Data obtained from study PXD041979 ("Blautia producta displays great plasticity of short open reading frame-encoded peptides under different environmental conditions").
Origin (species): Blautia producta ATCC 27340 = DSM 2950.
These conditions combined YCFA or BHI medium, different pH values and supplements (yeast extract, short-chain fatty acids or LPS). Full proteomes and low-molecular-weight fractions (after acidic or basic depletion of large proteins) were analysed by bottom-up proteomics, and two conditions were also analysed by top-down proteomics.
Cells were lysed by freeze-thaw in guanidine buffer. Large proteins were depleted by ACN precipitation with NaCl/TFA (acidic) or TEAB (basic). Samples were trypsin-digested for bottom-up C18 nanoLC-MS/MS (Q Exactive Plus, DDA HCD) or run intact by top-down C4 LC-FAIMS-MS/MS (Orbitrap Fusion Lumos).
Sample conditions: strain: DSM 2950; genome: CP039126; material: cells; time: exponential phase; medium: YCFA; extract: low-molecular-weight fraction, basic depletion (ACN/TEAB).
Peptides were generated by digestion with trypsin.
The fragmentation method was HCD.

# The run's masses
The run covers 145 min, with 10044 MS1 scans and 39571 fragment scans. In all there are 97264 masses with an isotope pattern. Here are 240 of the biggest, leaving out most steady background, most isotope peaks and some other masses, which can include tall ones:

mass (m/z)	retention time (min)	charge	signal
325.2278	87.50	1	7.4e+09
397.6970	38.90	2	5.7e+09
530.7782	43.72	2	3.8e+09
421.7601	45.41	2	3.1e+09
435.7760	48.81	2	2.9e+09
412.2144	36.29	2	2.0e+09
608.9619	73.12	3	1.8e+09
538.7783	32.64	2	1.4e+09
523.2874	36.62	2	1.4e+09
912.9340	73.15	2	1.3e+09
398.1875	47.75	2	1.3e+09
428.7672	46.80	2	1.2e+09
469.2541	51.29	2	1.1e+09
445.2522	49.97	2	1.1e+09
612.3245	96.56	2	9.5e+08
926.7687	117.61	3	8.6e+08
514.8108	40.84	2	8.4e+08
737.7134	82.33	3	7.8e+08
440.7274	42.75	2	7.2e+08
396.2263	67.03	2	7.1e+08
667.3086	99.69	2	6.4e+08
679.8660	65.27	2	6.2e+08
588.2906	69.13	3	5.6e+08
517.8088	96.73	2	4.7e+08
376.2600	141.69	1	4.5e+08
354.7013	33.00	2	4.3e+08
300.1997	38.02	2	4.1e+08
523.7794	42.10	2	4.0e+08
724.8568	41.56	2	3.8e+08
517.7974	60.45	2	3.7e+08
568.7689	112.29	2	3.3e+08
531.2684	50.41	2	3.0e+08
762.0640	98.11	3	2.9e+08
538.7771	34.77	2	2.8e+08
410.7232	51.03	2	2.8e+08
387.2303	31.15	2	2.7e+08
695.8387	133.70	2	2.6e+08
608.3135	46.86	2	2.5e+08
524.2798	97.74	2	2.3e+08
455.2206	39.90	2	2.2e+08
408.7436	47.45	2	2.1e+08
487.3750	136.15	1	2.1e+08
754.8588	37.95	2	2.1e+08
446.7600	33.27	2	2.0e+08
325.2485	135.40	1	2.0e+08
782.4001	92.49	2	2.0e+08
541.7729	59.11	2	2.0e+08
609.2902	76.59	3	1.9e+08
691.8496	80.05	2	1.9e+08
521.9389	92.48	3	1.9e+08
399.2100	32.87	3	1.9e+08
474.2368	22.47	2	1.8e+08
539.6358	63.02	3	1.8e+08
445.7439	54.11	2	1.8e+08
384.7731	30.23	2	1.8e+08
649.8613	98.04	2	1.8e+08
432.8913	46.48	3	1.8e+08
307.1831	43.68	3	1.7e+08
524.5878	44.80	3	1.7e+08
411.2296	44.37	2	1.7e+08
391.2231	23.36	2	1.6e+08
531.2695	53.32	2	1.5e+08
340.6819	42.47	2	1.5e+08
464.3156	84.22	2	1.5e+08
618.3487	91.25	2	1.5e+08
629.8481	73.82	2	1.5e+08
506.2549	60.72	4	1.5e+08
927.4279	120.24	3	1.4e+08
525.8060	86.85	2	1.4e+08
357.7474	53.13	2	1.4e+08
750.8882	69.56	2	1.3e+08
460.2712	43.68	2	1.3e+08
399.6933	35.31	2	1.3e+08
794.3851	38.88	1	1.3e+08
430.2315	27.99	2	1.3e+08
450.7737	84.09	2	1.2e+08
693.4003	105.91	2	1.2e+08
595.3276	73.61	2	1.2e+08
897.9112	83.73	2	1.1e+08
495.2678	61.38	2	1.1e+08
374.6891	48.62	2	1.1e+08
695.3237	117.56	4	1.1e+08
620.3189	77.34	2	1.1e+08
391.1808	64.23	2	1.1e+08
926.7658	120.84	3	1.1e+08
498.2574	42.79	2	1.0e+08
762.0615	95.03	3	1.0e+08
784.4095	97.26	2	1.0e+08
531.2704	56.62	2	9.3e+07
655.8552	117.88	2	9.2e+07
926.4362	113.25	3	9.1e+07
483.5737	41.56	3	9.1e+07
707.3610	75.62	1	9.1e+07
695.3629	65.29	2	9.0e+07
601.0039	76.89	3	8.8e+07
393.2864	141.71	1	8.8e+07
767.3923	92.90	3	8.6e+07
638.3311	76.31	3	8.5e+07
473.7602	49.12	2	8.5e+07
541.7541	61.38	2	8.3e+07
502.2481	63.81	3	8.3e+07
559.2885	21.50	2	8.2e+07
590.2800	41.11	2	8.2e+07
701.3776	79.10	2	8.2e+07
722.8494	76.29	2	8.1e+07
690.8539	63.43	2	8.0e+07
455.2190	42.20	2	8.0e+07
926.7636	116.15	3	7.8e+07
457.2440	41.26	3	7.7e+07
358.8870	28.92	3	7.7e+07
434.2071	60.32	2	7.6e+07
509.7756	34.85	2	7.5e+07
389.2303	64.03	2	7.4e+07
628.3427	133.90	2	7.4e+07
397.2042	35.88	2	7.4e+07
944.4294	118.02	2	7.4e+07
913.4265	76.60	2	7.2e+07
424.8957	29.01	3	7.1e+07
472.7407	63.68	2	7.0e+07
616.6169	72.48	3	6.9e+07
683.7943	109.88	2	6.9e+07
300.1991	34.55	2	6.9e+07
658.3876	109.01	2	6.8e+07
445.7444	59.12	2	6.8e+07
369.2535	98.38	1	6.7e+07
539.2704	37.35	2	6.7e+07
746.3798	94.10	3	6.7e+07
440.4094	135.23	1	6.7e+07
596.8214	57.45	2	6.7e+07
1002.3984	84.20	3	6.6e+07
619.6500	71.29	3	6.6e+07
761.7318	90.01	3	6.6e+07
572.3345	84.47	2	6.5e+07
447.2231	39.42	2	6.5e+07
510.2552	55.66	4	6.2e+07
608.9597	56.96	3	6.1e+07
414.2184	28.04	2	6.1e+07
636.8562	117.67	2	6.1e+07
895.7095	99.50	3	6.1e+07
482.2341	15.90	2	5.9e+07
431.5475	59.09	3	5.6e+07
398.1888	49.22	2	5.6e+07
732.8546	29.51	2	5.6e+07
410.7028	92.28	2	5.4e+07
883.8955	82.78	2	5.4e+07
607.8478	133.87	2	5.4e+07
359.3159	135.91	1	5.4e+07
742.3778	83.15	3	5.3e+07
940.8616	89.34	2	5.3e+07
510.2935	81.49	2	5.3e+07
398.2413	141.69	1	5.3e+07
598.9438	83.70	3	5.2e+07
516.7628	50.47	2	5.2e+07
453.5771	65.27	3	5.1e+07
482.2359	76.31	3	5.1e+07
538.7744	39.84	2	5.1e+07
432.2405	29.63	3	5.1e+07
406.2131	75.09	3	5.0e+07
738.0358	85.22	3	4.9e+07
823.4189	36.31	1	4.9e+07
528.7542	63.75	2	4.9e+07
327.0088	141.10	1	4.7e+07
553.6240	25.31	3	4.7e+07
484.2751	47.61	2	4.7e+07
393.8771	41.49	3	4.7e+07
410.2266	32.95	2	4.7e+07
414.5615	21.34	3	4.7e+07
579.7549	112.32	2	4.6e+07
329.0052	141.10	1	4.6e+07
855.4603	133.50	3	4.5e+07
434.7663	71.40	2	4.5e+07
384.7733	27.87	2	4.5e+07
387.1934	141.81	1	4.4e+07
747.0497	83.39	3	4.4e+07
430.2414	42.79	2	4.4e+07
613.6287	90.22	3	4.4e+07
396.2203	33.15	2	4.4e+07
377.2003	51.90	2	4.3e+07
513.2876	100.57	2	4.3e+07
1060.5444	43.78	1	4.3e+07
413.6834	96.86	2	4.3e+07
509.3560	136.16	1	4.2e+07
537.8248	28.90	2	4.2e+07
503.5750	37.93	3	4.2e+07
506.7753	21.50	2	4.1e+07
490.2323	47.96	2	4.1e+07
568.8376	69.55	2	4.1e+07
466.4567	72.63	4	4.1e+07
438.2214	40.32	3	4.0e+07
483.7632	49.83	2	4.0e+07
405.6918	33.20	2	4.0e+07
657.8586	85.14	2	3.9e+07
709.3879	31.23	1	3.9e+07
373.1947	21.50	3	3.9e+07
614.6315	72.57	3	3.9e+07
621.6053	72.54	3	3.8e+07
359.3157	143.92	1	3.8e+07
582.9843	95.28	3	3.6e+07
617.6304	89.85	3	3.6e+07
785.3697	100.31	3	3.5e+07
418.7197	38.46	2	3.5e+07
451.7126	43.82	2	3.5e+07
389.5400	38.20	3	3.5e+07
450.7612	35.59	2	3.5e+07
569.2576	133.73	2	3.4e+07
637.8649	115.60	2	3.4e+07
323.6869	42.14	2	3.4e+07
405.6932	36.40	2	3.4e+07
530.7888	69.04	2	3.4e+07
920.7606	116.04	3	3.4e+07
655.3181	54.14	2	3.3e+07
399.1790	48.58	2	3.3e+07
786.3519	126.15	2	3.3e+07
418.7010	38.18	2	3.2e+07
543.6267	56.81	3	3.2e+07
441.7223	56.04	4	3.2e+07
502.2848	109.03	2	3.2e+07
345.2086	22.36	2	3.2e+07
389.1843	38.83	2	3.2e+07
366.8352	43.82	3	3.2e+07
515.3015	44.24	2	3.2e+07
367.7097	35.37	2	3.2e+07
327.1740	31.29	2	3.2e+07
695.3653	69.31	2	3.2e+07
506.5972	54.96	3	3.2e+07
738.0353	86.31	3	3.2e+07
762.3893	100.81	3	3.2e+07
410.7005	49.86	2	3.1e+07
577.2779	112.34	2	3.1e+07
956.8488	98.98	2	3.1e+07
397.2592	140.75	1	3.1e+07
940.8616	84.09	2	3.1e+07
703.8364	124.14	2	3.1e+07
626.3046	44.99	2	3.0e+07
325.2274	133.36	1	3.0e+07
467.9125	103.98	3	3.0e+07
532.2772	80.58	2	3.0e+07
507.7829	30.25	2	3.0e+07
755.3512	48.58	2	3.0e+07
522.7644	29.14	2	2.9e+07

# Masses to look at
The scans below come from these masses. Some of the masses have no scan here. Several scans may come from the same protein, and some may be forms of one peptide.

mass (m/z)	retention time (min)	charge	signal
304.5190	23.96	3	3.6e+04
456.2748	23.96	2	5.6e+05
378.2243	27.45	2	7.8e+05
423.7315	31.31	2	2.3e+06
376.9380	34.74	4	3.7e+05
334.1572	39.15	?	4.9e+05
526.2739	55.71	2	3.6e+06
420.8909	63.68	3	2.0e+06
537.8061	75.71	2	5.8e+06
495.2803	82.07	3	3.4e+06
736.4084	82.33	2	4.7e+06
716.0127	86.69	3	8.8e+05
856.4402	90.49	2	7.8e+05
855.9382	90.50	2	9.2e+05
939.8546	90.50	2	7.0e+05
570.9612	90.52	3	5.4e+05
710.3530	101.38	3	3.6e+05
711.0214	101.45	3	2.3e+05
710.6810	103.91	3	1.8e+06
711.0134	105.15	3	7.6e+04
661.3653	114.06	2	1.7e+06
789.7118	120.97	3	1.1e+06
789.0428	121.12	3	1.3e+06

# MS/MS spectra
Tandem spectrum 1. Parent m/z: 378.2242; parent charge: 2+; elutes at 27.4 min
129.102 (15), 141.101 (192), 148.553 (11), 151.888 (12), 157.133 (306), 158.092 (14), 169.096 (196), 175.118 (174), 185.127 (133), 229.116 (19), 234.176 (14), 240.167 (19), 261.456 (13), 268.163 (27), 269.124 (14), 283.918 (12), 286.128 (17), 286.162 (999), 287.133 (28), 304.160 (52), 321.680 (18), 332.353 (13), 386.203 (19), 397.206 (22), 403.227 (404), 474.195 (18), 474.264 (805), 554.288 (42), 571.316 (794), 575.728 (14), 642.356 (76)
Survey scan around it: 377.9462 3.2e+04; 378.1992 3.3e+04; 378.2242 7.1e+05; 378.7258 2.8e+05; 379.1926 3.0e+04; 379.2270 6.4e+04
Ions assigned: 141.10 internal AP-28, 157.13 a2, 158.09 y1-17, 169.10 internal AP, 175.12 y1, 185.13 b2, 229.12 internal VE, 268.16 internal PAV, 286.16 y5(2+), 287.13 y2-17, 304.16 y2, 321.68 y6(2+), 386.20 y3-17, 397.21 internal PAVE, 403.23 y3, 474.26 y4, 554.29 y5-17, 571.32 y5, 642.36 y6
Match: LAPAVER
Confidence: 99%
Next best: -
Protein: Thioredoxin (trxA, A0ABX6J7J3)

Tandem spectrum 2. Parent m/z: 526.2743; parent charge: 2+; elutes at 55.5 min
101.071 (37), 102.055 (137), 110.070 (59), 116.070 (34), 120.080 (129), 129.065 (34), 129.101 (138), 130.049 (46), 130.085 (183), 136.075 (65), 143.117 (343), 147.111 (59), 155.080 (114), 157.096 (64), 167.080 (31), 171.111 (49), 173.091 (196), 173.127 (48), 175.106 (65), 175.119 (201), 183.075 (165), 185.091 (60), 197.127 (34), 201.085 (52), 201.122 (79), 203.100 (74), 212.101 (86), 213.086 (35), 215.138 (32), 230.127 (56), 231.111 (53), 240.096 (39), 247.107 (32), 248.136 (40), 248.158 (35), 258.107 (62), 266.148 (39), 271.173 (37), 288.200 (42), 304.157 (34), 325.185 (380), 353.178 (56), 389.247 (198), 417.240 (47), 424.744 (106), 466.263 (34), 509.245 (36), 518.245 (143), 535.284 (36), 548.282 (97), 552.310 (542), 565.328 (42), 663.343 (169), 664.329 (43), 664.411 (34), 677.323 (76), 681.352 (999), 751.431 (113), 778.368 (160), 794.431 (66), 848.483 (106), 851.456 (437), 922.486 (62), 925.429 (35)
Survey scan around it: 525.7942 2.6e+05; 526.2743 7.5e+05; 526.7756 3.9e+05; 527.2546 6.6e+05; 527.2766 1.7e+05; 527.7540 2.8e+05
Ions assigned: 101.07 internal AG-28, 102.06 a1, 129.07 internal AG, 136.08 Imm-Y, 143.12 internal GI-28, 171.11 internal GI, 173.09 a2, 175.12 y1, 183.08 b2-18, 197.13 internal TI-18, 201.09 b2, 215.14 internal TI, 240.10 b3-18, 258.11 b3, 271.17 y2-17, 288.20 y2, 353.18 b4-18, 389.25 y3, 535.28 y4-17, 552.31 y4, 663.34 y5-18, 664.33 y5-17, 681.35 y5, 794.43 y6, 851.46 y7, 922.49 y8
Match: EAGIEYTIR
Confidence: 99%
Next best: -
Protein: Methylenetetrahydrofolate reductase (GXM18_01110, A0ABX6J296)
Another precursor seems to contribute: QFTEMIER/2 at m/z 527.25, with 304.16 y2, 417.24 y3, 548.28 y4, 677.32 y5, 778.37 y6

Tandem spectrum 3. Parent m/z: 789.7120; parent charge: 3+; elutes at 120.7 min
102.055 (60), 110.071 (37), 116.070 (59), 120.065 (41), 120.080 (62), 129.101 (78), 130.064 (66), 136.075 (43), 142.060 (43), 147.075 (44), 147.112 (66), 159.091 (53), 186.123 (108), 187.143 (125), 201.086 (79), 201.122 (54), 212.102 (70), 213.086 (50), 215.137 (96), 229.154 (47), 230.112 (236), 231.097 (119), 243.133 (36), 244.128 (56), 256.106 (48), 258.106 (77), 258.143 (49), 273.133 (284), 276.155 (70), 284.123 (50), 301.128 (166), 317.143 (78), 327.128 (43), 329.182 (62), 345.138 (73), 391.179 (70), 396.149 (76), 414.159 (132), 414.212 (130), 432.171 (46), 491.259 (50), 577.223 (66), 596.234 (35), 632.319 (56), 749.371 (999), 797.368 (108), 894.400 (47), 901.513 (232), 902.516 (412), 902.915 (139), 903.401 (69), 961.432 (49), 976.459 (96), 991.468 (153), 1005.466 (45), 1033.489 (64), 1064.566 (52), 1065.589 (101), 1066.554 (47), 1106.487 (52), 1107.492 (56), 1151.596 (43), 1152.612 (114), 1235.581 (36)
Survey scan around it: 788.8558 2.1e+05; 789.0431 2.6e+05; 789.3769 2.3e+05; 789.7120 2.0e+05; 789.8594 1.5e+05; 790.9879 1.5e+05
Ions assigned: 102.06 Imm-E, 120.08 Imm-F, 129.10 y1-18, 147.11 y1, 159.09 Imm-W, 258.11 internal DAA, 258.14 y2-18, 273.13 a2, 276.16 y2, 301.13 b2, 391.18 y3, 414.21 b3, 632.32 y6, 797.37 y14(2+), 894.40 b15-17(2+), 902.92 b15(2+), 976.46 y17(2+), 991.47 y9, 1106.49 y10, 1107.49 y10 M+1
Match: NWIFPNPFDKDPFDAAVDEK selected as M+2
Confidence: 99%
Next best: -
Protein: Methylenetetrahydrofolate reductase (GXM18_01110, A0ABX6J296)

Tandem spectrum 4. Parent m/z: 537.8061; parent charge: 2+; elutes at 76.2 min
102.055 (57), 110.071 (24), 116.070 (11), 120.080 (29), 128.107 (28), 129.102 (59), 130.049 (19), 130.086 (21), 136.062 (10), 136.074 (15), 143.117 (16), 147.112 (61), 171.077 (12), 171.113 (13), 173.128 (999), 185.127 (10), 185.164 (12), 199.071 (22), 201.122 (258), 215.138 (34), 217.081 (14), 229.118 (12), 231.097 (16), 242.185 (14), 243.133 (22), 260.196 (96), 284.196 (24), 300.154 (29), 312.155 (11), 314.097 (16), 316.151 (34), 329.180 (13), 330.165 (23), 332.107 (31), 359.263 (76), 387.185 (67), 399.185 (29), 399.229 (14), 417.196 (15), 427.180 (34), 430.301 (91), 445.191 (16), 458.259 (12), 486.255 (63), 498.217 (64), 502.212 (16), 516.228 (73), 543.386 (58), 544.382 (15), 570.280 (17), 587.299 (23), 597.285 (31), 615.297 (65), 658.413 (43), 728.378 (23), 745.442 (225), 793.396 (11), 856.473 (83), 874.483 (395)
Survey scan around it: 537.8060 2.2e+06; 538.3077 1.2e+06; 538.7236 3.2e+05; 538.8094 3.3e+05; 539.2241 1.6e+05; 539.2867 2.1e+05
Ions assigned: 102.06 Imm-E, 129.10 y1-18, 130.09 y1-17, 143.12 internal AV-28, 147.11 y1, 171.11 internal AV, 173.13 a2, 185.13 internal IA, 199.07 internal ES-18, 201.12 b2, 215.14 internal LE-28, 217.08 internal ES, 229.12 internal DI, 242.19 y2-18, 243.13 internal LE, 260.20 y2, 284.20 internal IAV, 300.15 internal DIA, 312.16 b3-18, 314.10 internal ESD-18, 316.15 internal SDI, 330.17 b3, 332.11 internal ESD, 359.26 y3, 387.19 internal SDIA, 399.19 b4-18, 417.20 b4, 430.30 y4, 445.19 internal LESD, 543.39 y5, 658.41 y6, 745.44 y7, 856.47 y8-18, 874.48 y8
Match: SLESDIAVLK
Confidence: 99%
Next best: -
Protein: Methylenetetrahydrofolate reductase (GXM18_01110, A0ABX6J296)

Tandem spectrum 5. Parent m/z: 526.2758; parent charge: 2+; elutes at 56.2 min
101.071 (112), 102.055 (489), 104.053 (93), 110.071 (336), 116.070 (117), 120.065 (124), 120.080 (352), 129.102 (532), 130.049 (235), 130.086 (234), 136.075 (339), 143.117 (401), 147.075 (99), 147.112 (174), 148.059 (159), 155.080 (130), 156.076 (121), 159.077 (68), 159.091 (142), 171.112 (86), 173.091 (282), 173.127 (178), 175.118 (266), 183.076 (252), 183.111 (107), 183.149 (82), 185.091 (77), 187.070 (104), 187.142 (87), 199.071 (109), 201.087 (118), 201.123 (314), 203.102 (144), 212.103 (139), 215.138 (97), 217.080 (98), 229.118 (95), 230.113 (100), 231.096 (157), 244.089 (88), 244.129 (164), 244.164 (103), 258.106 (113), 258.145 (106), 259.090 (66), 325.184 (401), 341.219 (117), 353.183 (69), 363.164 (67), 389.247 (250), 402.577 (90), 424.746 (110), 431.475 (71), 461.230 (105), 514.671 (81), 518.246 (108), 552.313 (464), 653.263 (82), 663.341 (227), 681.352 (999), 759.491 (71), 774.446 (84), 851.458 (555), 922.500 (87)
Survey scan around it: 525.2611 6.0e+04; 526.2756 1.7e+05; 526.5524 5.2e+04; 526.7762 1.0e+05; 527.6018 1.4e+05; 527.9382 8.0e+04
Same precursor as scan 2. The peaks in common include that scan's b2, b3, y1, y3, y4, y5, y7 and y8.
Ions assigned: 102.06 a1, 136.08 Imm-Y, 173.09 a2, 175.12 y1, 183.08 b2-18, 201.09 b2, 230.11 a3, 258.11 b3, 353.18 b4-18, 389.25 y3, 552.31 y4, 663.34 y5-18, 681.35 y5, 851.46 y7, 922.50 y8
Match: EAGIEYTIR
Confidence: 99%
Next best: -
Protein: Methylenetetrahydrofolate reductase (GXM18_01110, A0ABX6J296)

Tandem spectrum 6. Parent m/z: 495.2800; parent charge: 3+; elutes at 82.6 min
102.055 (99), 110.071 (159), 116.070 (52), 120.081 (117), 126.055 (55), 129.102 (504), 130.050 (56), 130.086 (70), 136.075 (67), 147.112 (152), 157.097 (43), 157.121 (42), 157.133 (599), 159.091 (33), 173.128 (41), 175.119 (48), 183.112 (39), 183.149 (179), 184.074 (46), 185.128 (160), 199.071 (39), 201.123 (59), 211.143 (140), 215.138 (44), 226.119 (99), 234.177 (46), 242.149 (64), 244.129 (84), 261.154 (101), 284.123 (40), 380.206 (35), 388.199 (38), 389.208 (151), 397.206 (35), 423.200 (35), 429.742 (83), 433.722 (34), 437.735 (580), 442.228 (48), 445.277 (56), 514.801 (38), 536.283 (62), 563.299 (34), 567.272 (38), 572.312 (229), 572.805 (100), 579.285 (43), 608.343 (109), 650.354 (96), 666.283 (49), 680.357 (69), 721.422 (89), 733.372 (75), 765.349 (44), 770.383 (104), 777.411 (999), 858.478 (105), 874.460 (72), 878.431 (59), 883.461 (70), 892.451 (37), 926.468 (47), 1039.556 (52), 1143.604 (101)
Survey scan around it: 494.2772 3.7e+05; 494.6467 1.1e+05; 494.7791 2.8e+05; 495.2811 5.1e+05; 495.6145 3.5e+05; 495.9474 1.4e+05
Ions assigned: 110.07 Imm-H, 129.10 y1-18, 130.09 y1-17, 136.08 Imm-Y, 147.11 y1, 157.13 a2, 185.13 b2, 242.15 b3, 244.13 y2-17, 261.15 y2, 423.20 internal N[Deamidated]GIH, 429.74 y7(2+), 445.28 y4, 514.80 y9(2+), 572.31 y10(2+), 608.34 y5, 650.35 y12(2+), 721.42 y6, 858.48 y7, 1039.56 b10, 1143.60 y10
Match: ALGVN[Deamidated]GIHLYALNK
Confidence: 98%
Next best: -
Protein: Methylenetetrahydrofolate reductase (GXM18_01110, A0ABX6J296)

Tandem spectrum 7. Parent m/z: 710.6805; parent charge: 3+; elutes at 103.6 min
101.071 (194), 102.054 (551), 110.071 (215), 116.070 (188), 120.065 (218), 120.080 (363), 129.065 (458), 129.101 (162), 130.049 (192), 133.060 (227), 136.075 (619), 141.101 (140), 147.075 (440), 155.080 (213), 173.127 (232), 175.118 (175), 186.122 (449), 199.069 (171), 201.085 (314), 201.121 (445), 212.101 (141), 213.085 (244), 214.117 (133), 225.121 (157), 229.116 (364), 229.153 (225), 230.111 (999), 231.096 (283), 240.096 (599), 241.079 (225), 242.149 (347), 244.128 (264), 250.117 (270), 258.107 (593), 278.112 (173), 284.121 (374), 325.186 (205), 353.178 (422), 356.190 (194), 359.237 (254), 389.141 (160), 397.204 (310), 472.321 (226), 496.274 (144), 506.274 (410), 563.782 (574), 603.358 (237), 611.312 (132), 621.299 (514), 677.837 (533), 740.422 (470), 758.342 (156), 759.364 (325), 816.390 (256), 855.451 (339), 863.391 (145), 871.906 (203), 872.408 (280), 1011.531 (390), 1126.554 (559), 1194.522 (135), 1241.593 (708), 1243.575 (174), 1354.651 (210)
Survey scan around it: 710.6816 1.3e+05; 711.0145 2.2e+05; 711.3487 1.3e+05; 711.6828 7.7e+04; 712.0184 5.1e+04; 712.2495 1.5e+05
Ions assigned: 101.07 Imm-Q, 102.05 a1, 110.07 Imm-H, 136.08 Imm-Y, 175.12 y1, 201.12 internal LD-28, 229.12 internal LD, 230.11 a2, 240.10 b2-18, 241.08 b2-17, 242.15 internal QL, 250.12 internal NY-28, 258.11 b2, 278.11 internal NY, 353.18 b3-18, 356.19 internal LQN, 359.24 y3, 472.32 y4, 506.27 y9(2+), 563.78 y10(2+), 603.36 y5, 621.30 y11(2+), 677.84 y12(2+), 740.42 y6, 758.34 b6-18, 759.36 y13(2+), 816.39 y14(2+), 855.45 y7, 871.91 y15-17(2+), 872.41 b7-17, 1011.53 y9, 1126.55 y10, 1241.59 y11, 1354.65 y12
Match: EQLQNYLDN[Deamidated]GVDHMLALR
Confidence: 99%
Next best: -
Protein: Methylenetetrahydrofolate reductase (GXM18_01110, A0ABX6J296)

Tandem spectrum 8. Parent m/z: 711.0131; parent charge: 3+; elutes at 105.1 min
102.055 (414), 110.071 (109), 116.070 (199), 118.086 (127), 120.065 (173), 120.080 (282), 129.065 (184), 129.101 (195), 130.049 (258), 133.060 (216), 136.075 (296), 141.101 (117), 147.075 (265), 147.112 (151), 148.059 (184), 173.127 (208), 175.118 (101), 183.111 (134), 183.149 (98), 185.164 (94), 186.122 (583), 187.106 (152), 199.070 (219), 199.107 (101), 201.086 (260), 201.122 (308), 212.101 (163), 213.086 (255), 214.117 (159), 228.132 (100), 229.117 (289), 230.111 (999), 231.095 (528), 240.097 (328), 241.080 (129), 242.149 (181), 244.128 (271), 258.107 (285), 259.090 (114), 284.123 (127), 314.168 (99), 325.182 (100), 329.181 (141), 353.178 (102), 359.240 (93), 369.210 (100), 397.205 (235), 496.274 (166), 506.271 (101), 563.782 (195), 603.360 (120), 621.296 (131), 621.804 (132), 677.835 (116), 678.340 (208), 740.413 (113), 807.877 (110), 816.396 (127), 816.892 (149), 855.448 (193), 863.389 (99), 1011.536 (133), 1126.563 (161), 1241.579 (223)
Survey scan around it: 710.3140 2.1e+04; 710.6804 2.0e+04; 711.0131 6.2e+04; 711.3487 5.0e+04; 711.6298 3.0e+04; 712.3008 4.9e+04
Ions assigned: 102.06 a1, 110.07 Imm-H, 136.08 Imm-Y, 175.12 y1, 230.11 a2, 240.10 b2-18, 241.08 b2-17, 258.11 b2, 353.18 b3-18, 359.24 y3, 506.27 y9(2+), 563.78 y10(2+), 603.36 y5, 621.30 y11(2+), 677.84 y12(2+), 678.34 y12(2+) M+1, 740.41 y6, 807.88 y14-17(2+), 816.40 y14(2+), 816.89 y14(2+) M+1, 855.45 y7, 1011.54 y9, 1126.56 y10, 1241.58 y11
Match: EQLQNYLDN[Deamidated]GVDHMLALR selected as M+1
Confidence: 85%
Next best: -
Protein: Methylenetetrahydrofolate reductase (GXM18_01110, A0ABX6J296)

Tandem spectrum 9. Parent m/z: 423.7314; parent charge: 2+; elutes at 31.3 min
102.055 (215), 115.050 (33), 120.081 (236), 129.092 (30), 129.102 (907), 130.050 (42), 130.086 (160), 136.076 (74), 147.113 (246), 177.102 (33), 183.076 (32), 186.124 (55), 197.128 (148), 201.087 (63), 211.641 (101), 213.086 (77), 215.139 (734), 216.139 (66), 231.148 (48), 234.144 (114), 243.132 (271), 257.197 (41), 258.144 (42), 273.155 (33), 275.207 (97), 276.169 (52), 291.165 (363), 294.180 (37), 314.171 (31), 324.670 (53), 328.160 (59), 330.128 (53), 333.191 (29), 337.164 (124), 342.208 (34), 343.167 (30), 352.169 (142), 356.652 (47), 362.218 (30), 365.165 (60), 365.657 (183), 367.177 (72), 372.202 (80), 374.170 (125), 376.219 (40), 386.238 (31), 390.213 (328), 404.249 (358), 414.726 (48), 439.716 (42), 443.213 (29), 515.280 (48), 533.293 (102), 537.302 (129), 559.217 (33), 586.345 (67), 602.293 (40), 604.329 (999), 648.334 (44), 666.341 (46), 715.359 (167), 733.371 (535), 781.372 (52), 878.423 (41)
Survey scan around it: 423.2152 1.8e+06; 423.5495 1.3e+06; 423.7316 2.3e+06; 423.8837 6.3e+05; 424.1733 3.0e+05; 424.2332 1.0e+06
Ions assigned: 102.06 Imm-E, 129.10 y1-18, 130.09 y1-17, 147.11 y1, 183.08 internal EA-18, 201.09 internal EA, 215.14 a2, 216.14 a2 M+1, 234.14 y2, 243.13 b2, 258.14 y5-18(2+), 273.16 y3-18, 291.17 y3, 314.17 b3, 330.13 internal EAE, 386.24 y4-18, 404.25 y4, 414.73 p-18(2+), 443.21 b4, 515.28 y5-18, 533.29 y5, 604.33 y6, 715.36 y7-18, 733.37 y7
Match: LEAEIGSK
Confidence: 99%
Next best: -
Protein: Thioredoxin (trxA, A0ABX6J7J3)

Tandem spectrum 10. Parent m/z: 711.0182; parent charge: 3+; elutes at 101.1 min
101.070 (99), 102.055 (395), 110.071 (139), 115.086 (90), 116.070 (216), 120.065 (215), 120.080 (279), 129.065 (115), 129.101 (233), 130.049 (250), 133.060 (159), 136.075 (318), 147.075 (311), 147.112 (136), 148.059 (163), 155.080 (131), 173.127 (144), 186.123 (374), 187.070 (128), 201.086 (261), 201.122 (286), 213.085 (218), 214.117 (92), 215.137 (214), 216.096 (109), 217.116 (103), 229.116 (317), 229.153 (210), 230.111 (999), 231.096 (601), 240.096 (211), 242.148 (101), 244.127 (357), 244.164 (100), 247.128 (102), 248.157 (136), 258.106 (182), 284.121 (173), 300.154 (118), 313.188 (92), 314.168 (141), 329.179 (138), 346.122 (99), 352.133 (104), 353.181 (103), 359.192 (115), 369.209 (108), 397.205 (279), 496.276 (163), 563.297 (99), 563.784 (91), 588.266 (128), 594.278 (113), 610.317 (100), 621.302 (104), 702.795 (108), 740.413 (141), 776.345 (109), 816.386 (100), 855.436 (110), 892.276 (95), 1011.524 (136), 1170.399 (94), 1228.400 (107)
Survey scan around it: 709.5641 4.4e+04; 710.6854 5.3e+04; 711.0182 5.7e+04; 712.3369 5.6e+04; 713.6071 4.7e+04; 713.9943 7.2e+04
Ions assigned: 101.07 Imm-Q, 102.06 a1, 110.07 Imm-H, 136.08 Imm-Y, 230.11 a2, 240.10 b2-18, 258.11 b2, 353.18 b3-18, 563.78 y10(2+), 621.30 y11(2+), 740.41 y6, 776.35 b6, 816.39 y14(2+), 855.44 y7, 1011.52 y9
Match: EQLQNYLDN[Deamidated]GVDHMLALR selected as M+1
Confidence: 85%
Next best: -
Protein: Methylenetetrahydrofolate reductase (GXM18_01110, A0ABX6J296)

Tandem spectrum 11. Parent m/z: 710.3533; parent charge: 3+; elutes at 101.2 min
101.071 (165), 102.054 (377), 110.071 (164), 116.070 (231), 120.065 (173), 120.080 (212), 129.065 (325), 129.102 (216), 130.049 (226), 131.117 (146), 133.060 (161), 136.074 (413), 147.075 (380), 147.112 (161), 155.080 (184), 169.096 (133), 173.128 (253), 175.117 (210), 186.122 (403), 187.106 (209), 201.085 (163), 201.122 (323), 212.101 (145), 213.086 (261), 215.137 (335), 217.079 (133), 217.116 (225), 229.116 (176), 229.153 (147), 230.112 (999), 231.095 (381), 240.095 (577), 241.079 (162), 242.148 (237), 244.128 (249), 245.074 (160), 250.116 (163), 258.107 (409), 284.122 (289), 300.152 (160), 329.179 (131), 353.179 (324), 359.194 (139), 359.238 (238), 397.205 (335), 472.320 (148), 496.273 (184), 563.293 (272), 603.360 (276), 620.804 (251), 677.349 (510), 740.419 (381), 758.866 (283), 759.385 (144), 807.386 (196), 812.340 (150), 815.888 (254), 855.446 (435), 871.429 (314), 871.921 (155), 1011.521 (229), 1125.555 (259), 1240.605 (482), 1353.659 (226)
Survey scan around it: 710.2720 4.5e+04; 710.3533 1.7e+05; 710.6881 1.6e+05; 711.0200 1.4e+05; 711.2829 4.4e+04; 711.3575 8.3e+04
Relative to scan 7, this peptide measures about 0.98 Da lighter. The peaks in common include scan 7's b2, y1, y3, y4, y5, y6, y7 and y9. Moved by the same mass, divided by the ion's charge: scan 7's y10(2+) to 563.29, y11 to 1240.61, y11(2+) to 620.80, y12(2+) to 677.35, y14(2+) to 815.89.
Ions assigned: 101.07 Imm-Q, 102.05 a1, 110.07 Imm-H, 136.07 Imm-Y, 175.12 y1, 201.12 internal LD-28, 229.12 internal LD, 230.11 a2, 240.10 b2-18, 241.08 b2-17, 242.15 internal QL, 258.11 b2, 353.18 b3-18, 359.24 y3, 472.32 y4, 563.29 y10(2+), 603.36 y5, 620.80 y11(2+), 677.35 y12(2+), 740.42 y6, 807.39 y14-17(2+), 815.89 y14(2+), 855.45 y7, 871.43 b7-18, 1011.52 y9, 1240.61 y11
Match: EQLQNYLDNGVDHMLALR
Confidence: 99%
Next best: -
Protein: Methylenetetrahydrofolate reductase (GXM18_01110, A0ABX6J296)

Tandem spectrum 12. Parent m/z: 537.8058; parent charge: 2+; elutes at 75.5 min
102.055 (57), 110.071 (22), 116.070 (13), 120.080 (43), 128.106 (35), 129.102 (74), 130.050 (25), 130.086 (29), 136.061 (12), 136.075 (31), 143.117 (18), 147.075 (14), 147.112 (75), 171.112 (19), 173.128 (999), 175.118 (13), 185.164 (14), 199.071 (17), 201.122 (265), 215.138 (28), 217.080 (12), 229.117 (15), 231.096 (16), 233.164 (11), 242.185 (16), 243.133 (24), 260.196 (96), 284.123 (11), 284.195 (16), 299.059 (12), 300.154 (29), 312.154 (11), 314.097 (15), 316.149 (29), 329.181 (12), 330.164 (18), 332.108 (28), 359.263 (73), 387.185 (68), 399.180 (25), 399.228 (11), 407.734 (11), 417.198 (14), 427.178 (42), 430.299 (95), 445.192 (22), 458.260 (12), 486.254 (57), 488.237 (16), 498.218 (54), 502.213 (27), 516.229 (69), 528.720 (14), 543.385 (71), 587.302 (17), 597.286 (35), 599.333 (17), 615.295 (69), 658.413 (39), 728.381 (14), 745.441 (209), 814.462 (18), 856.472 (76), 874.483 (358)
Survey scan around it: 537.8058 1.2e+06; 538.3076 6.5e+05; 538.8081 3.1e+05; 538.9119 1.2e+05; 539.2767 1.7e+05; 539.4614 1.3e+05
The same precursor as scan 4. Shared peaks include that scan's y1, y2, y3, y4, y5, y6, y7 and y8.
Ions assigned: 102.06 Imm-E, 129.10 y1-18, 130.09 y1-17, 143.12 internal AV-28, 147.11 y1, 171.11 internal AV, 173.13 a2, 199.07 internal ES-18, 201.12 b2, 215.14 internal LE-28, 217.08 internal ES, 229.12 internal DI, 242.19 y2-18, 243.13 internal LE, 260.20 y2, 284.20 internal IAV, 300.15 internal DIA, 312.15 b3-18, 314.10 internal ESD-18, 316.15 internal SDI, 330.16 b3, 332.11 internal ESD, 359.26 y3, 387.19 internal SDIA, 417.20 b4, 430.30 y4, 445.19 internal LESD, 543.39 y5, 658.41 y6, 745.44 y7, 856.47 y8-18, 874.48 y8
Match: SLESDIAVLK
Confidence: 99%
Next best: -
Protein: Methylenetetrahydrofolate reductase (GXM18_01110, A0ABX6J296)

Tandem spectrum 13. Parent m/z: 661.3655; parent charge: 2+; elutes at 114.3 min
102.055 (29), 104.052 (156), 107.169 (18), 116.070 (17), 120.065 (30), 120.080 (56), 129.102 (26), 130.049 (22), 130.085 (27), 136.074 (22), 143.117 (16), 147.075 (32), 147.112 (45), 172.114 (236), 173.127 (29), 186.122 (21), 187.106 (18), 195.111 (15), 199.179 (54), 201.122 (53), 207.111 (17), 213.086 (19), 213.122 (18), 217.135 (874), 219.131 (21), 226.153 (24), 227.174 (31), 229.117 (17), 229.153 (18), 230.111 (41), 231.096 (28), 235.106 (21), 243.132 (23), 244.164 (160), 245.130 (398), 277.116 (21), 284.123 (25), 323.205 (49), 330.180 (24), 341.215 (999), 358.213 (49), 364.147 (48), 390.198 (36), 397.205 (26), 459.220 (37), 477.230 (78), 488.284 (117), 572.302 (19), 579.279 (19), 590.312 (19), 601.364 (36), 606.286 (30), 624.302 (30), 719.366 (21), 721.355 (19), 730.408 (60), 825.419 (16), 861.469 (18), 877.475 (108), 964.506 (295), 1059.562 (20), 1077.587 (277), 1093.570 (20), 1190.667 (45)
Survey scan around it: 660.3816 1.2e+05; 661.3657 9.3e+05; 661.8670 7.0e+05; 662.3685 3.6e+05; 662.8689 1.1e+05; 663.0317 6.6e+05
Ions assigned: 102.06 Imm-E, 104.05 Imm-M, 120.08 Imm-F, 129.10 y1-18, 130.09 y1-17, 147.11 y1, 173.13 internal LS-28, 195.11 internal PP, 199.18 internal LL-28, 201.12 internal LS, 207.11 internal SF-28, 217.14 a2, 226.15 y2-18, 227.17 internal LL, 235.11 internal SF, 243.13 internal EL, 244.16 y2, 245.13 b2, 277.12 internal FE, 323.21 y3-18, 341.22 y3, 358.21 b3, 364.15 internal SFE, 390.20 internal FEL, 477.23 internal LSFE, 488.28 y4, 601.36 y5, 721.36 b6, 730.41 y6, 877.48 y7, 964.51 y8, 1077.59 y9, 1190.67 y10
Match: MLLSFELFPPK
Confidence: 99%
Next best: -
Protein: Methylenetetrahydrofolate reductase (GXM18_01110, A0ABX6J296)

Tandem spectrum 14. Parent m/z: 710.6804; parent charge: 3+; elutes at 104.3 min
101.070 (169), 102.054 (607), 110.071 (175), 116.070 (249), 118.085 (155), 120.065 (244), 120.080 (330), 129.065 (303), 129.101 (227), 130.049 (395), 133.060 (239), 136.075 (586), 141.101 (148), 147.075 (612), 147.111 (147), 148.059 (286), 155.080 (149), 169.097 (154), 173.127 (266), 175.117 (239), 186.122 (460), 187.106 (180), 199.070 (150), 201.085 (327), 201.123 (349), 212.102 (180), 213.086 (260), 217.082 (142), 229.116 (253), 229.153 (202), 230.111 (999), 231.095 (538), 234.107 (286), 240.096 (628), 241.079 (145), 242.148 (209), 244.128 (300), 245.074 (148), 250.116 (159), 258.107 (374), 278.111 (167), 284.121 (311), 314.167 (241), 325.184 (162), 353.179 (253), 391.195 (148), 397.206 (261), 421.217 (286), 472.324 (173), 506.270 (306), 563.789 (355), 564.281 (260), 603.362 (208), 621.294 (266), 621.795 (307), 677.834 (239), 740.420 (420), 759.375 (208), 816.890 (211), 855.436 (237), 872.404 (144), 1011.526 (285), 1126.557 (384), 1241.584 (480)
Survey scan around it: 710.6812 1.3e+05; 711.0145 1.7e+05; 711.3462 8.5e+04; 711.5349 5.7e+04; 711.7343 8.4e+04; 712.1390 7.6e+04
Same precursor as scan 7. Shared peaks include that scan's y9, y9(2+), y10, y10(2+), y11, y11(2+), y12(2+) and y13(2+).
Ions assigned: 101.07 Imm-Q, 102.05 a1, 110.07 Imm-H, 136.08 Imm-Y, 175.12 y1, 201.12 internal LD-28, 229.12 internal LD, 230.11 a2, 240.10 b2-18, 241.08 b2-17, 242.15 internal QL, 250.12 internal NY-28, 258.11 b2, 278.11 internal NY, 353.18 b3-18, 391.20 internal NYL, 472.32 y4, 506.27 y9(2+), 563.79 y10(2+), 603.36 y5, 621.29 y11(2+), 621.80 y11(2+) M+1, 677.83 y12(2+), 740.42 y6, 759.38 y13(2+), 855.44 y7, 872.40 b7-17, 1011.53 y9, 1126.56 y10, 1241.58 y11
Match: EQLQNYLDN[Deamidated]GVDHMLALR
Confidence: 99%
Next best: -
Protein: Methylenetetrahydrofolate reductase (GXM18_01110, A0ABX6J296)

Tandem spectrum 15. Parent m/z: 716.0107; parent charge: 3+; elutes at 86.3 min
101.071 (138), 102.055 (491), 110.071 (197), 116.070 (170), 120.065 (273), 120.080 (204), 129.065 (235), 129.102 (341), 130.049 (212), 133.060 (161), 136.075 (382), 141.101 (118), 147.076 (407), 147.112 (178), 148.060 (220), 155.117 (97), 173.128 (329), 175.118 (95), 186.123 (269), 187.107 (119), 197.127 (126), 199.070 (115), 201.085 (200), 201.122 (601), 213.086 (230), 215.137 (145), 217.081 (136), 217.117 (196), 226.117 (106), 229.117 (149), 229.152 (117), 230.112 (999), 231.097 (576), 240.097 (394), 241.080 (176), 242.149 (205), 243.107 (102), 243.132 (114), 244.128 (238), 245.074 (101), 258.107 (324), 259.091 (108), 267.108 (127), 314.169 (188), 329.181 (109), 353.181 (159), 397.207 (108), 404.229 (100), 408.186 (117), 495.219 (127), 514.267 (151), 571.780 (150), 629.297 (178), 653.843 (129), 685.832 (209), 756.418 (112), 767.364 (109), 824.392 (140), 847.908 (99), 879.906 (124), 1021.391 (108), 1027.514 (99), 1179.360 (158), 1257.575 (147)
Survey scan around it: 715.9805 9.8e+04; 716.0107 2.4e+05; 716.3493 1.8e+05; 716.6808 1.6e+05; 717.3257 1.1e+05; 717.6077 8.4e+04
Compared with scan 7, the neutral mass is about 15.99 Da heavier. Recurring here: that scan's b2 and y1. Shifted by that mass, divided by the ion's charge: that scan's y6 to 756.42, y9 to 1027.51, y9(2+) to 514.27, y10(2+) to 571.78, y11 to 1257.58.
Ions assigned: 101.07 Imm-Q, 102.06 a1, 110.07 Imm-H, 136.08 Imm-Y, 175.12 y1, 230.11 a2, 240.10 b2-18, 241.08 b2-17, 258.11 b2, 353.18 b3-18, 514.27 y9(2+), 571.78 y10(2+), 629.30 y11(2+), 685.83 y12(2+), 756.42 y6, 767.36 y13(2+), 824.39 y14(2+), 879.91 y15-17(2+), 1027.51 y9, 1257.58 y11
Match: EQLQNYLDN[Deamidated]GVDHM[Oxidation]LALR
Confidence: 98%
Next best: -
Protein: Methylenetetrahydrofolate reductase (GXM18_01110, A0ABX6J296)

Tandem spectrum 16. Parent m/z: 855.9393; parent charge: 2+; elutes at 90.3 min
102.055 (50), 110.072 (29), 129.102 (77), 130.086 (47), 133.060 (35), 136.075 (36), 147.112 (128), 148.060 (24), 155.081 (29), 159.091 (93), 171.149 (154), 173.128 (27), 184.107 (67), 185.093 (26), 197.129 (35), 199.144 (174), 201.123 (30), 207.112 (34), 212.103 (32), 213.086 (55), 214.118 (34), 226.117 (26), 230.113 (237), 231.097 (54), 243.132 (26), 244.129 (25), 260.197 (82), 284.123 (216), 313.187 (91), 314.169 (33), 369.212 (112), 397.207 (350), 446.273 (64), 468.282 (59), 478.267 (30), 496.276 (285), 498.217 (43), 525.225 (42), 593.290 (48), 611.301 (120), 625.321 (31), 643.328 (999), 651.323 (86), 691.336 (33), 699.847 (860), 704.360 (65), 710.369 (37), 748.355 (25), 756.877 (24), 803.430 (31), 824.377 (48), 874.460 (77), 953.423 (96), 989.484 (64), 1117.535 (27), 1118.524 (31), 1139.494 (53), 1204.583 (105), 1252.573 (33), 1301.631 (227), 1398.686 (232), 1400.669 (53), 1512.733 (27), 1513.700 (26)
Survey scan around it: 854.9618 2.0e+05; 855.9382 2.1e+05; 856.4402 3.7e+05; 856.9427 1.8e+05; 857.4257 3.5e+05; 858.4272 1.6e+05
Ions assigned: 102.06 Imm-E, 129.10 y1-18, 130.09 y1-17, 147.11 y1, 159.09 Imm-W, 171.15 a2, 184.11 internal NP-28, 185.09 internal PS, 199.14 b2, 212.10 internal NP, 214.12 internal VN, 260.20 y2, 313.19 b3, 446.27 y3, 525.23 internal PPSQD, 651.32 y11(2+), 691.34 y12-17(2+), 699.85 y12(2+), 704.36 y5, 748.36 y13-17(2+), 756.88 y13(2+), 803.43 y6, 874.46 y7, 989.48 y8, 1117.54 y9, 1204.58 y10, 1301.63 y11, 1398.69 y12, 1512.73 y13
Match: VVNPPSQDAVEEWLK
Confidence: 99%
Next best: -
Protein: Thioredoxin (trxA, A0ABX6J7J3)

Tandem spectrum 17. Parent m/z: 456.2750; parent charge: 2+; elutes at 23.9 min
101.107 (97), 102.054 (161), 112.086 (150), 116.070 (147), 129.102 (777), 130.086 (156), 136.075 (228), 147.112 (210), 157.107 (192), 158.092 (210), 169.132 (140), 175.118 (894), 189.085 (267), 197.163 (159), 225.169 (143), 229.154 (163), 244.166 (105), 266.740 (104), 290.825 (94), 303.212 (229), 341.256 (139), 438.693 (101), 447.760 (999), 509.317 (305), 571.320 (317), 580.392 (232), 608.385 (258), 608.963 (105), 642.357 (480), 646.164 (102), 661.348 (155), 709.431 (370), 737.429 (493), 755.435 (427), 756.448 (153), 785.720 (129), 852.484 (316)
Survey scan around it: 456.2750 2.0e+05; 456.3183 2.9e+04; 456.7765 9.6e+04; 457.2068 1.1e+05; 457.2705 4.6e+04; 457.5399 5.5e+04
Relative to scan 1, this peptide measures about 156.10 Da heavier. The peaks in common include scan 1's y1, y5 and y6.
Ions assigned: 102.05 Imm-E, 112.09 Imm-R-17, 157.11 y1-18, 158.09 y1-17, 175.12 y1, 447.76 p-17(2+), 509.32 b5, 571.32 y5, 580.39 a6, 608.39 b6, 642.36 y6, 709.43 a7, 737.43 b7, 755.44 y7
Match: RLAPAVER
Confidence: 99%
Next best: -
Protein: Thioredoxin (trxA, A0ABX6J7J3)

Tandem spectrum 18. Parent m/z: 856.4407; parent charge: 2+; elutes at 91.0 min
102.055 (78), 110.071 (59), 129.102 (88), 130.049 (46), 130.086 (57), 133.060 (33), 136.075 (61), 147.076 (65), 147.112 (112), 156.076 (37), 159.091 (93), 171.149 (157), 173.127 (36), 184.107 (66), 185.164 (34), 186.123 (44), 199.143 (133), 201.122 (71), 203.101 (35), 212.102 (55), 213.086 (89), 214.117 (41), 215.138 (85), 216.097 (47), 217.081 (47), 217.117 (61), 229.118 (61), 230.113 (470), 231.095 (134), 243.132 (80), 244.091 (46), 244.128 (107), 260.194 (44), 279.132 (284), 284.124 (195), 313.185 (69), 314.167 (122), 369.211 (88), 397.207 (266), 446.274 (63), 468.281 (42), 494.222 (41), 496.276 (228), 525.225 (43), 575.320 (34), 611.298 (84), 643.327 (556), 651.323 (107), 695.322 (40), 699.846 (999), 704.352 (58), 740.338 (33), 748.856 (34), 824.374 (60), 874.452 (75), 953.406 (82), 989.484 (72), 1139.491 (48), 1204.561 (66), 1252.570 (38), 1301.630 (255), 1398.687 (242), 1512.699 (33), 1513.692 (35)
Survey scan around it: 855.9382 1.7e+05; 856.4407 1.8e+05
Ions assigned: 102.06 Imm-E, 129.10 y1-18, 130.09 y1-17, 147.11 y1, 159.09 Imm-W, 171.15 a2, 199.14 b2, 260.19 y2, 313.19 b3, 446.27 y3, 525.23 internal PPSQD, 575.32 y4, 651.32 y11(2+), 699.85 y12(2+), 704.35 y5, 874.45 y7, 989.48 y8, 1204.56 y10, 1301.63 y11, 1398.69 y12, 1512.70 y13, 1513.69 y13 M+1
Match: VVNPPSQDAVEEWLK selected as M+1
Confidence: 98%
Next best: -
Protein: Thioredoxin (trxA, A0ABX6J7J3)

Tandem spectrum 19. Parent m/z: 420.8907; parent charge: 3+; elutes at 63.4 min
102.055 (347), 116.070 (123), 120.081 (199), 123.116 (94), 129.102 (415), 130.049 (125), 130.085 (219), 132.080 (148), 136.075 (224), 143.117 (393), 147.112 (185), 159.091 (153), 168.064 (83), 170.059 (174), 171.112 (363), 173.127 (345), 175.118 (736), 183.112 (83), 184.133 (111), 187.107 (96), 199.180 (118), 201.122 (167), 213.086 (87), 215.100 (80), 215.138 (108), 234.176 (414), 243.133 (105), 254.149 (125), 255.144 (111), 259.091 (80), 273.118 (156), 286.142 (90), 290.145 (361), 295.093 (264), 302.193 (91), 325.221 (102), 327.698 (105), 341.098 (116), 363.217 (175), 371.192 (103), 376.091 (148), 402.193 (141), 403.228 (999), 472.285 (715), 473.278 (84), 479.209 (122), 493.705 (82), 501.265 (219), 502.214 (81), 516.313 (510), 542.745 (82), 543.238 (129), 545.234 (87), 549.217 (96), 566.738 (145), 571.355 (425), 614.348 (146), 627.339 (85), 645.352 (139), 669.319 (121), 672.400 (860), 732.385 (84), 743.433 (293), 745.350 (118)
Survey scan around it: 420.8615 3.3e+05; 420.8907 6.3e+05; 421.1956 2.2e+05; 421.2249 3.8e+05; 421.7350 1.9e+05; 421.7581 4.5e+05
Ions assigned: 102.06 Imm-E, 159.09 Imm-W, 175.12 y1, 273.12 y2-17, 290.15 y2, 403.23 y3, 516.31 y4, 627.34 y5-18, 645.35 y5, 732.39 y6, 745.35 b6
Match: WKDVSEIIDR
Confidence: 99%
Next best: -
Protein: Methylenetetrahydrofolate reductase (GXM18_01110, A0ABX6J296)
Another precursor seems to contribute: VATVSLPR/2 at m/z 421.76, with 171.11 b2, 472.29 y4, 571.36 y5, 672.40 y6, 743.43 y7

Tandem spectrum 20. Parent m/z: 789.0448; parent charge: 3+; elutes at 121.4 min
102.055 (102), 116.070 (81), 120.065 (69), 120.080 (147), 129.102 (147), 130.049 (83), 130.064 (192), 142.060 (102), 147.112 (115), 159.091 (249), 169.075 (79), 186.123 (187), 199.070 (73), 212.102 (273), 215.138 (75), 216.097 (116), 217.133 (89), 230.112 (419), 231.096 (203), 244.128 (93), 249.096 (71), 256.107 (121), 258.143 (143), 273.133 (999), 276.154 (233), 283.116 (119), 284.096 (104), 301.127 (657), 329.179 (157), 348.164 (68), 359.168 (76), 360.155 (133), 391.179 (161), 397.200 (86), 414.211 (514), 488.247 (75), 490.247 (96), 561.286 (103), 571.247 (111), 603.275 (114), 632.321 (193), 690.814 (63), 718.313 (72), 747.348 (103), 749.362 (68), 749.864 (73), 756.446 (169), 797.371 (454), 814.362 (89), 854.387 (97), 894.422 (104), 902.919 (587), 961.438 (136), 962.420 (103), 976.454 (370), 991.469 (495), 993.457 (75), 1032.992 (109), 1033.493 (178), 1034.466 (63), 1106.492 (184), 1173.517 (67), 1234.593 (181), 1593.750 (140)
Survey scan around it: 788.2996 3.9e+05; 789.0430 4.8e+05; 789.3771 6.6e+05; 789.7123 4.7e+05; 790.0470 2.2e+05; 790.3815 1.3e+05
Ions assigned: 102.06 Imm-E, 120.08 Imm-F, 129.10 y1-18, 147.11 y1, 159.09 Imm-W, 212.10 internal PN, 244.13 internal DK, 258.14 y2-18, 273.13 a2, 276.15 y2, 283.12 b2-18, 301.13 b2, 359.17 internal FPN, 360.16 internal PFD, 391.18 y3, 414.21 b3, 488.25 internal PFDK, 490.25 y4, 571.25 internal PNPFD, 603.28 internal PFDKD, 632.32 y6, 747.35 y7, 797.37 y14(2+), 854.39 y15(2+), 894.42 y8, 902.92 b15(2+), 976.45 y17(2+), 991.47 y9, 1032.99 y18(2+), 1033.49 y18(2+) M+1, 1106.49 y10, 1234.59 y11, 1593.75 y14
Match: NWIFPNPFDKDPFDAAVDEK
Confidence: 99%
Next best: -
Protein: Methylenetetrahydrofolate reductase (GXM18_01110, A0ABX6J296)

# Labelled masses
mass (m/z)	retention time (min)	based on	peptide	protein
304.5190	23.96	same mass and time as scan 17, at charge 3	RLAPAVER	trxA
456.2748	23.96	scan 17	RLAPAVER	trxA
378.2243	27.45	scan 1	LAPAVER	trxA
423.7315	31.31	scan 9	LEAEIGSK	trxA
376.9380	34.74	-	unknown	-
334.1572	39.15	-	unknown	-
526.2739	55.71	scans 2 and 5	EAGIEYTIR	Methylenetetrahydrofolate reductase (A0ABX6J296)
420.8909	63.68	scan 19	WKDVSEIIDR	Methylenetetrahydrofolate reductase (A0ABX6J296)
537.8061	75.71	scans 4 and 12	SLESDIAVLK	Methylenetetrahydrofolate reductase (A0ABX6J296)
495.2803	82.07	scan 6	ALGVN[Deamidated]GIHLYALNK	Methylenetetrahydrofolate reductase (A0ABX6J296)
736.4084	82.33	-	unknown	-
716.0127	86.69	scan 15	EQLQNYLDN[Deamidated]GVDHM[Oxidation]LALR	Methylenetetrahydrofolate reductase (A0ABX6J296)
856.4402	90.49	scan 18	VVNPPSQDAVEEWLK selected as M+1	trxA
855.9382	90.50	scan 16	VVNPPSQDAVEEWLK	trxA
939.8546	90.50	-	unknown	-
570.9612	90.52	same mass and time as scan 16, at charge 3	VVNPPSQDAVEEWLK	trxA
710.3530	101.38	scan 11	EQLQNYLDNGVDHMLALR	Methylenetetrahydrofolate reductase (A0ABX6J296)
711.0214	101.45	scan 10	EQLQNYLDN[Deamidated]GVDHMLALR selected as M+1	Methylenetetrahydrofolate reductase (A0ABX6J296)
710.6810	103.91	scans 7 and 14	EQLQNYLDN[Deamidated]GVDHMLALR	Methylenetetrahydrofolate reductase (A0ABX6J296)
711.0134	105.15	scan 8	EQLQNYLDN[Deamidated]GVDHMLALR selected as M+1	Methylenetetrahydrofolate reductase (A0ABX6J296)
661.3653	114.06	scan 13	MLLSFELFPPK	Methylenetetrahydrofolate reductase (A0ABX6J296)
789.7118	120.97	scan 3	NWIFPNPFDKDPFDAAVDEK selected as M+2	Methylenetetrahydrofolate reductase (A0ABX6J296)
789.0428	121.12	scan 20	NWIFPNPFDKDPFDAAVDEK	Methylenetetrahydrofolate reductase (A0ABX6J296)

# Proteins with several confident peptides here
- Scans 1, 9, 16, 17 and 18: 4 peptides of Thioredoxin (trxA, A0ABX6J7J3). These scans cover residues 36-51 and 89-103 of its 108 residues.
- Scans 2, 3, 4, 5, 6, 7, 8, 10, 11, 12, 13, 14, 15, 19 and 20: 7 peptides of Methylenetetrahydrofolate reductase (GXM18_01110, A0ABX6J296). These scans cover residues 11-21, 88-105, 153-162, 235-254, 260-268 and 275-298 of its 305 residues.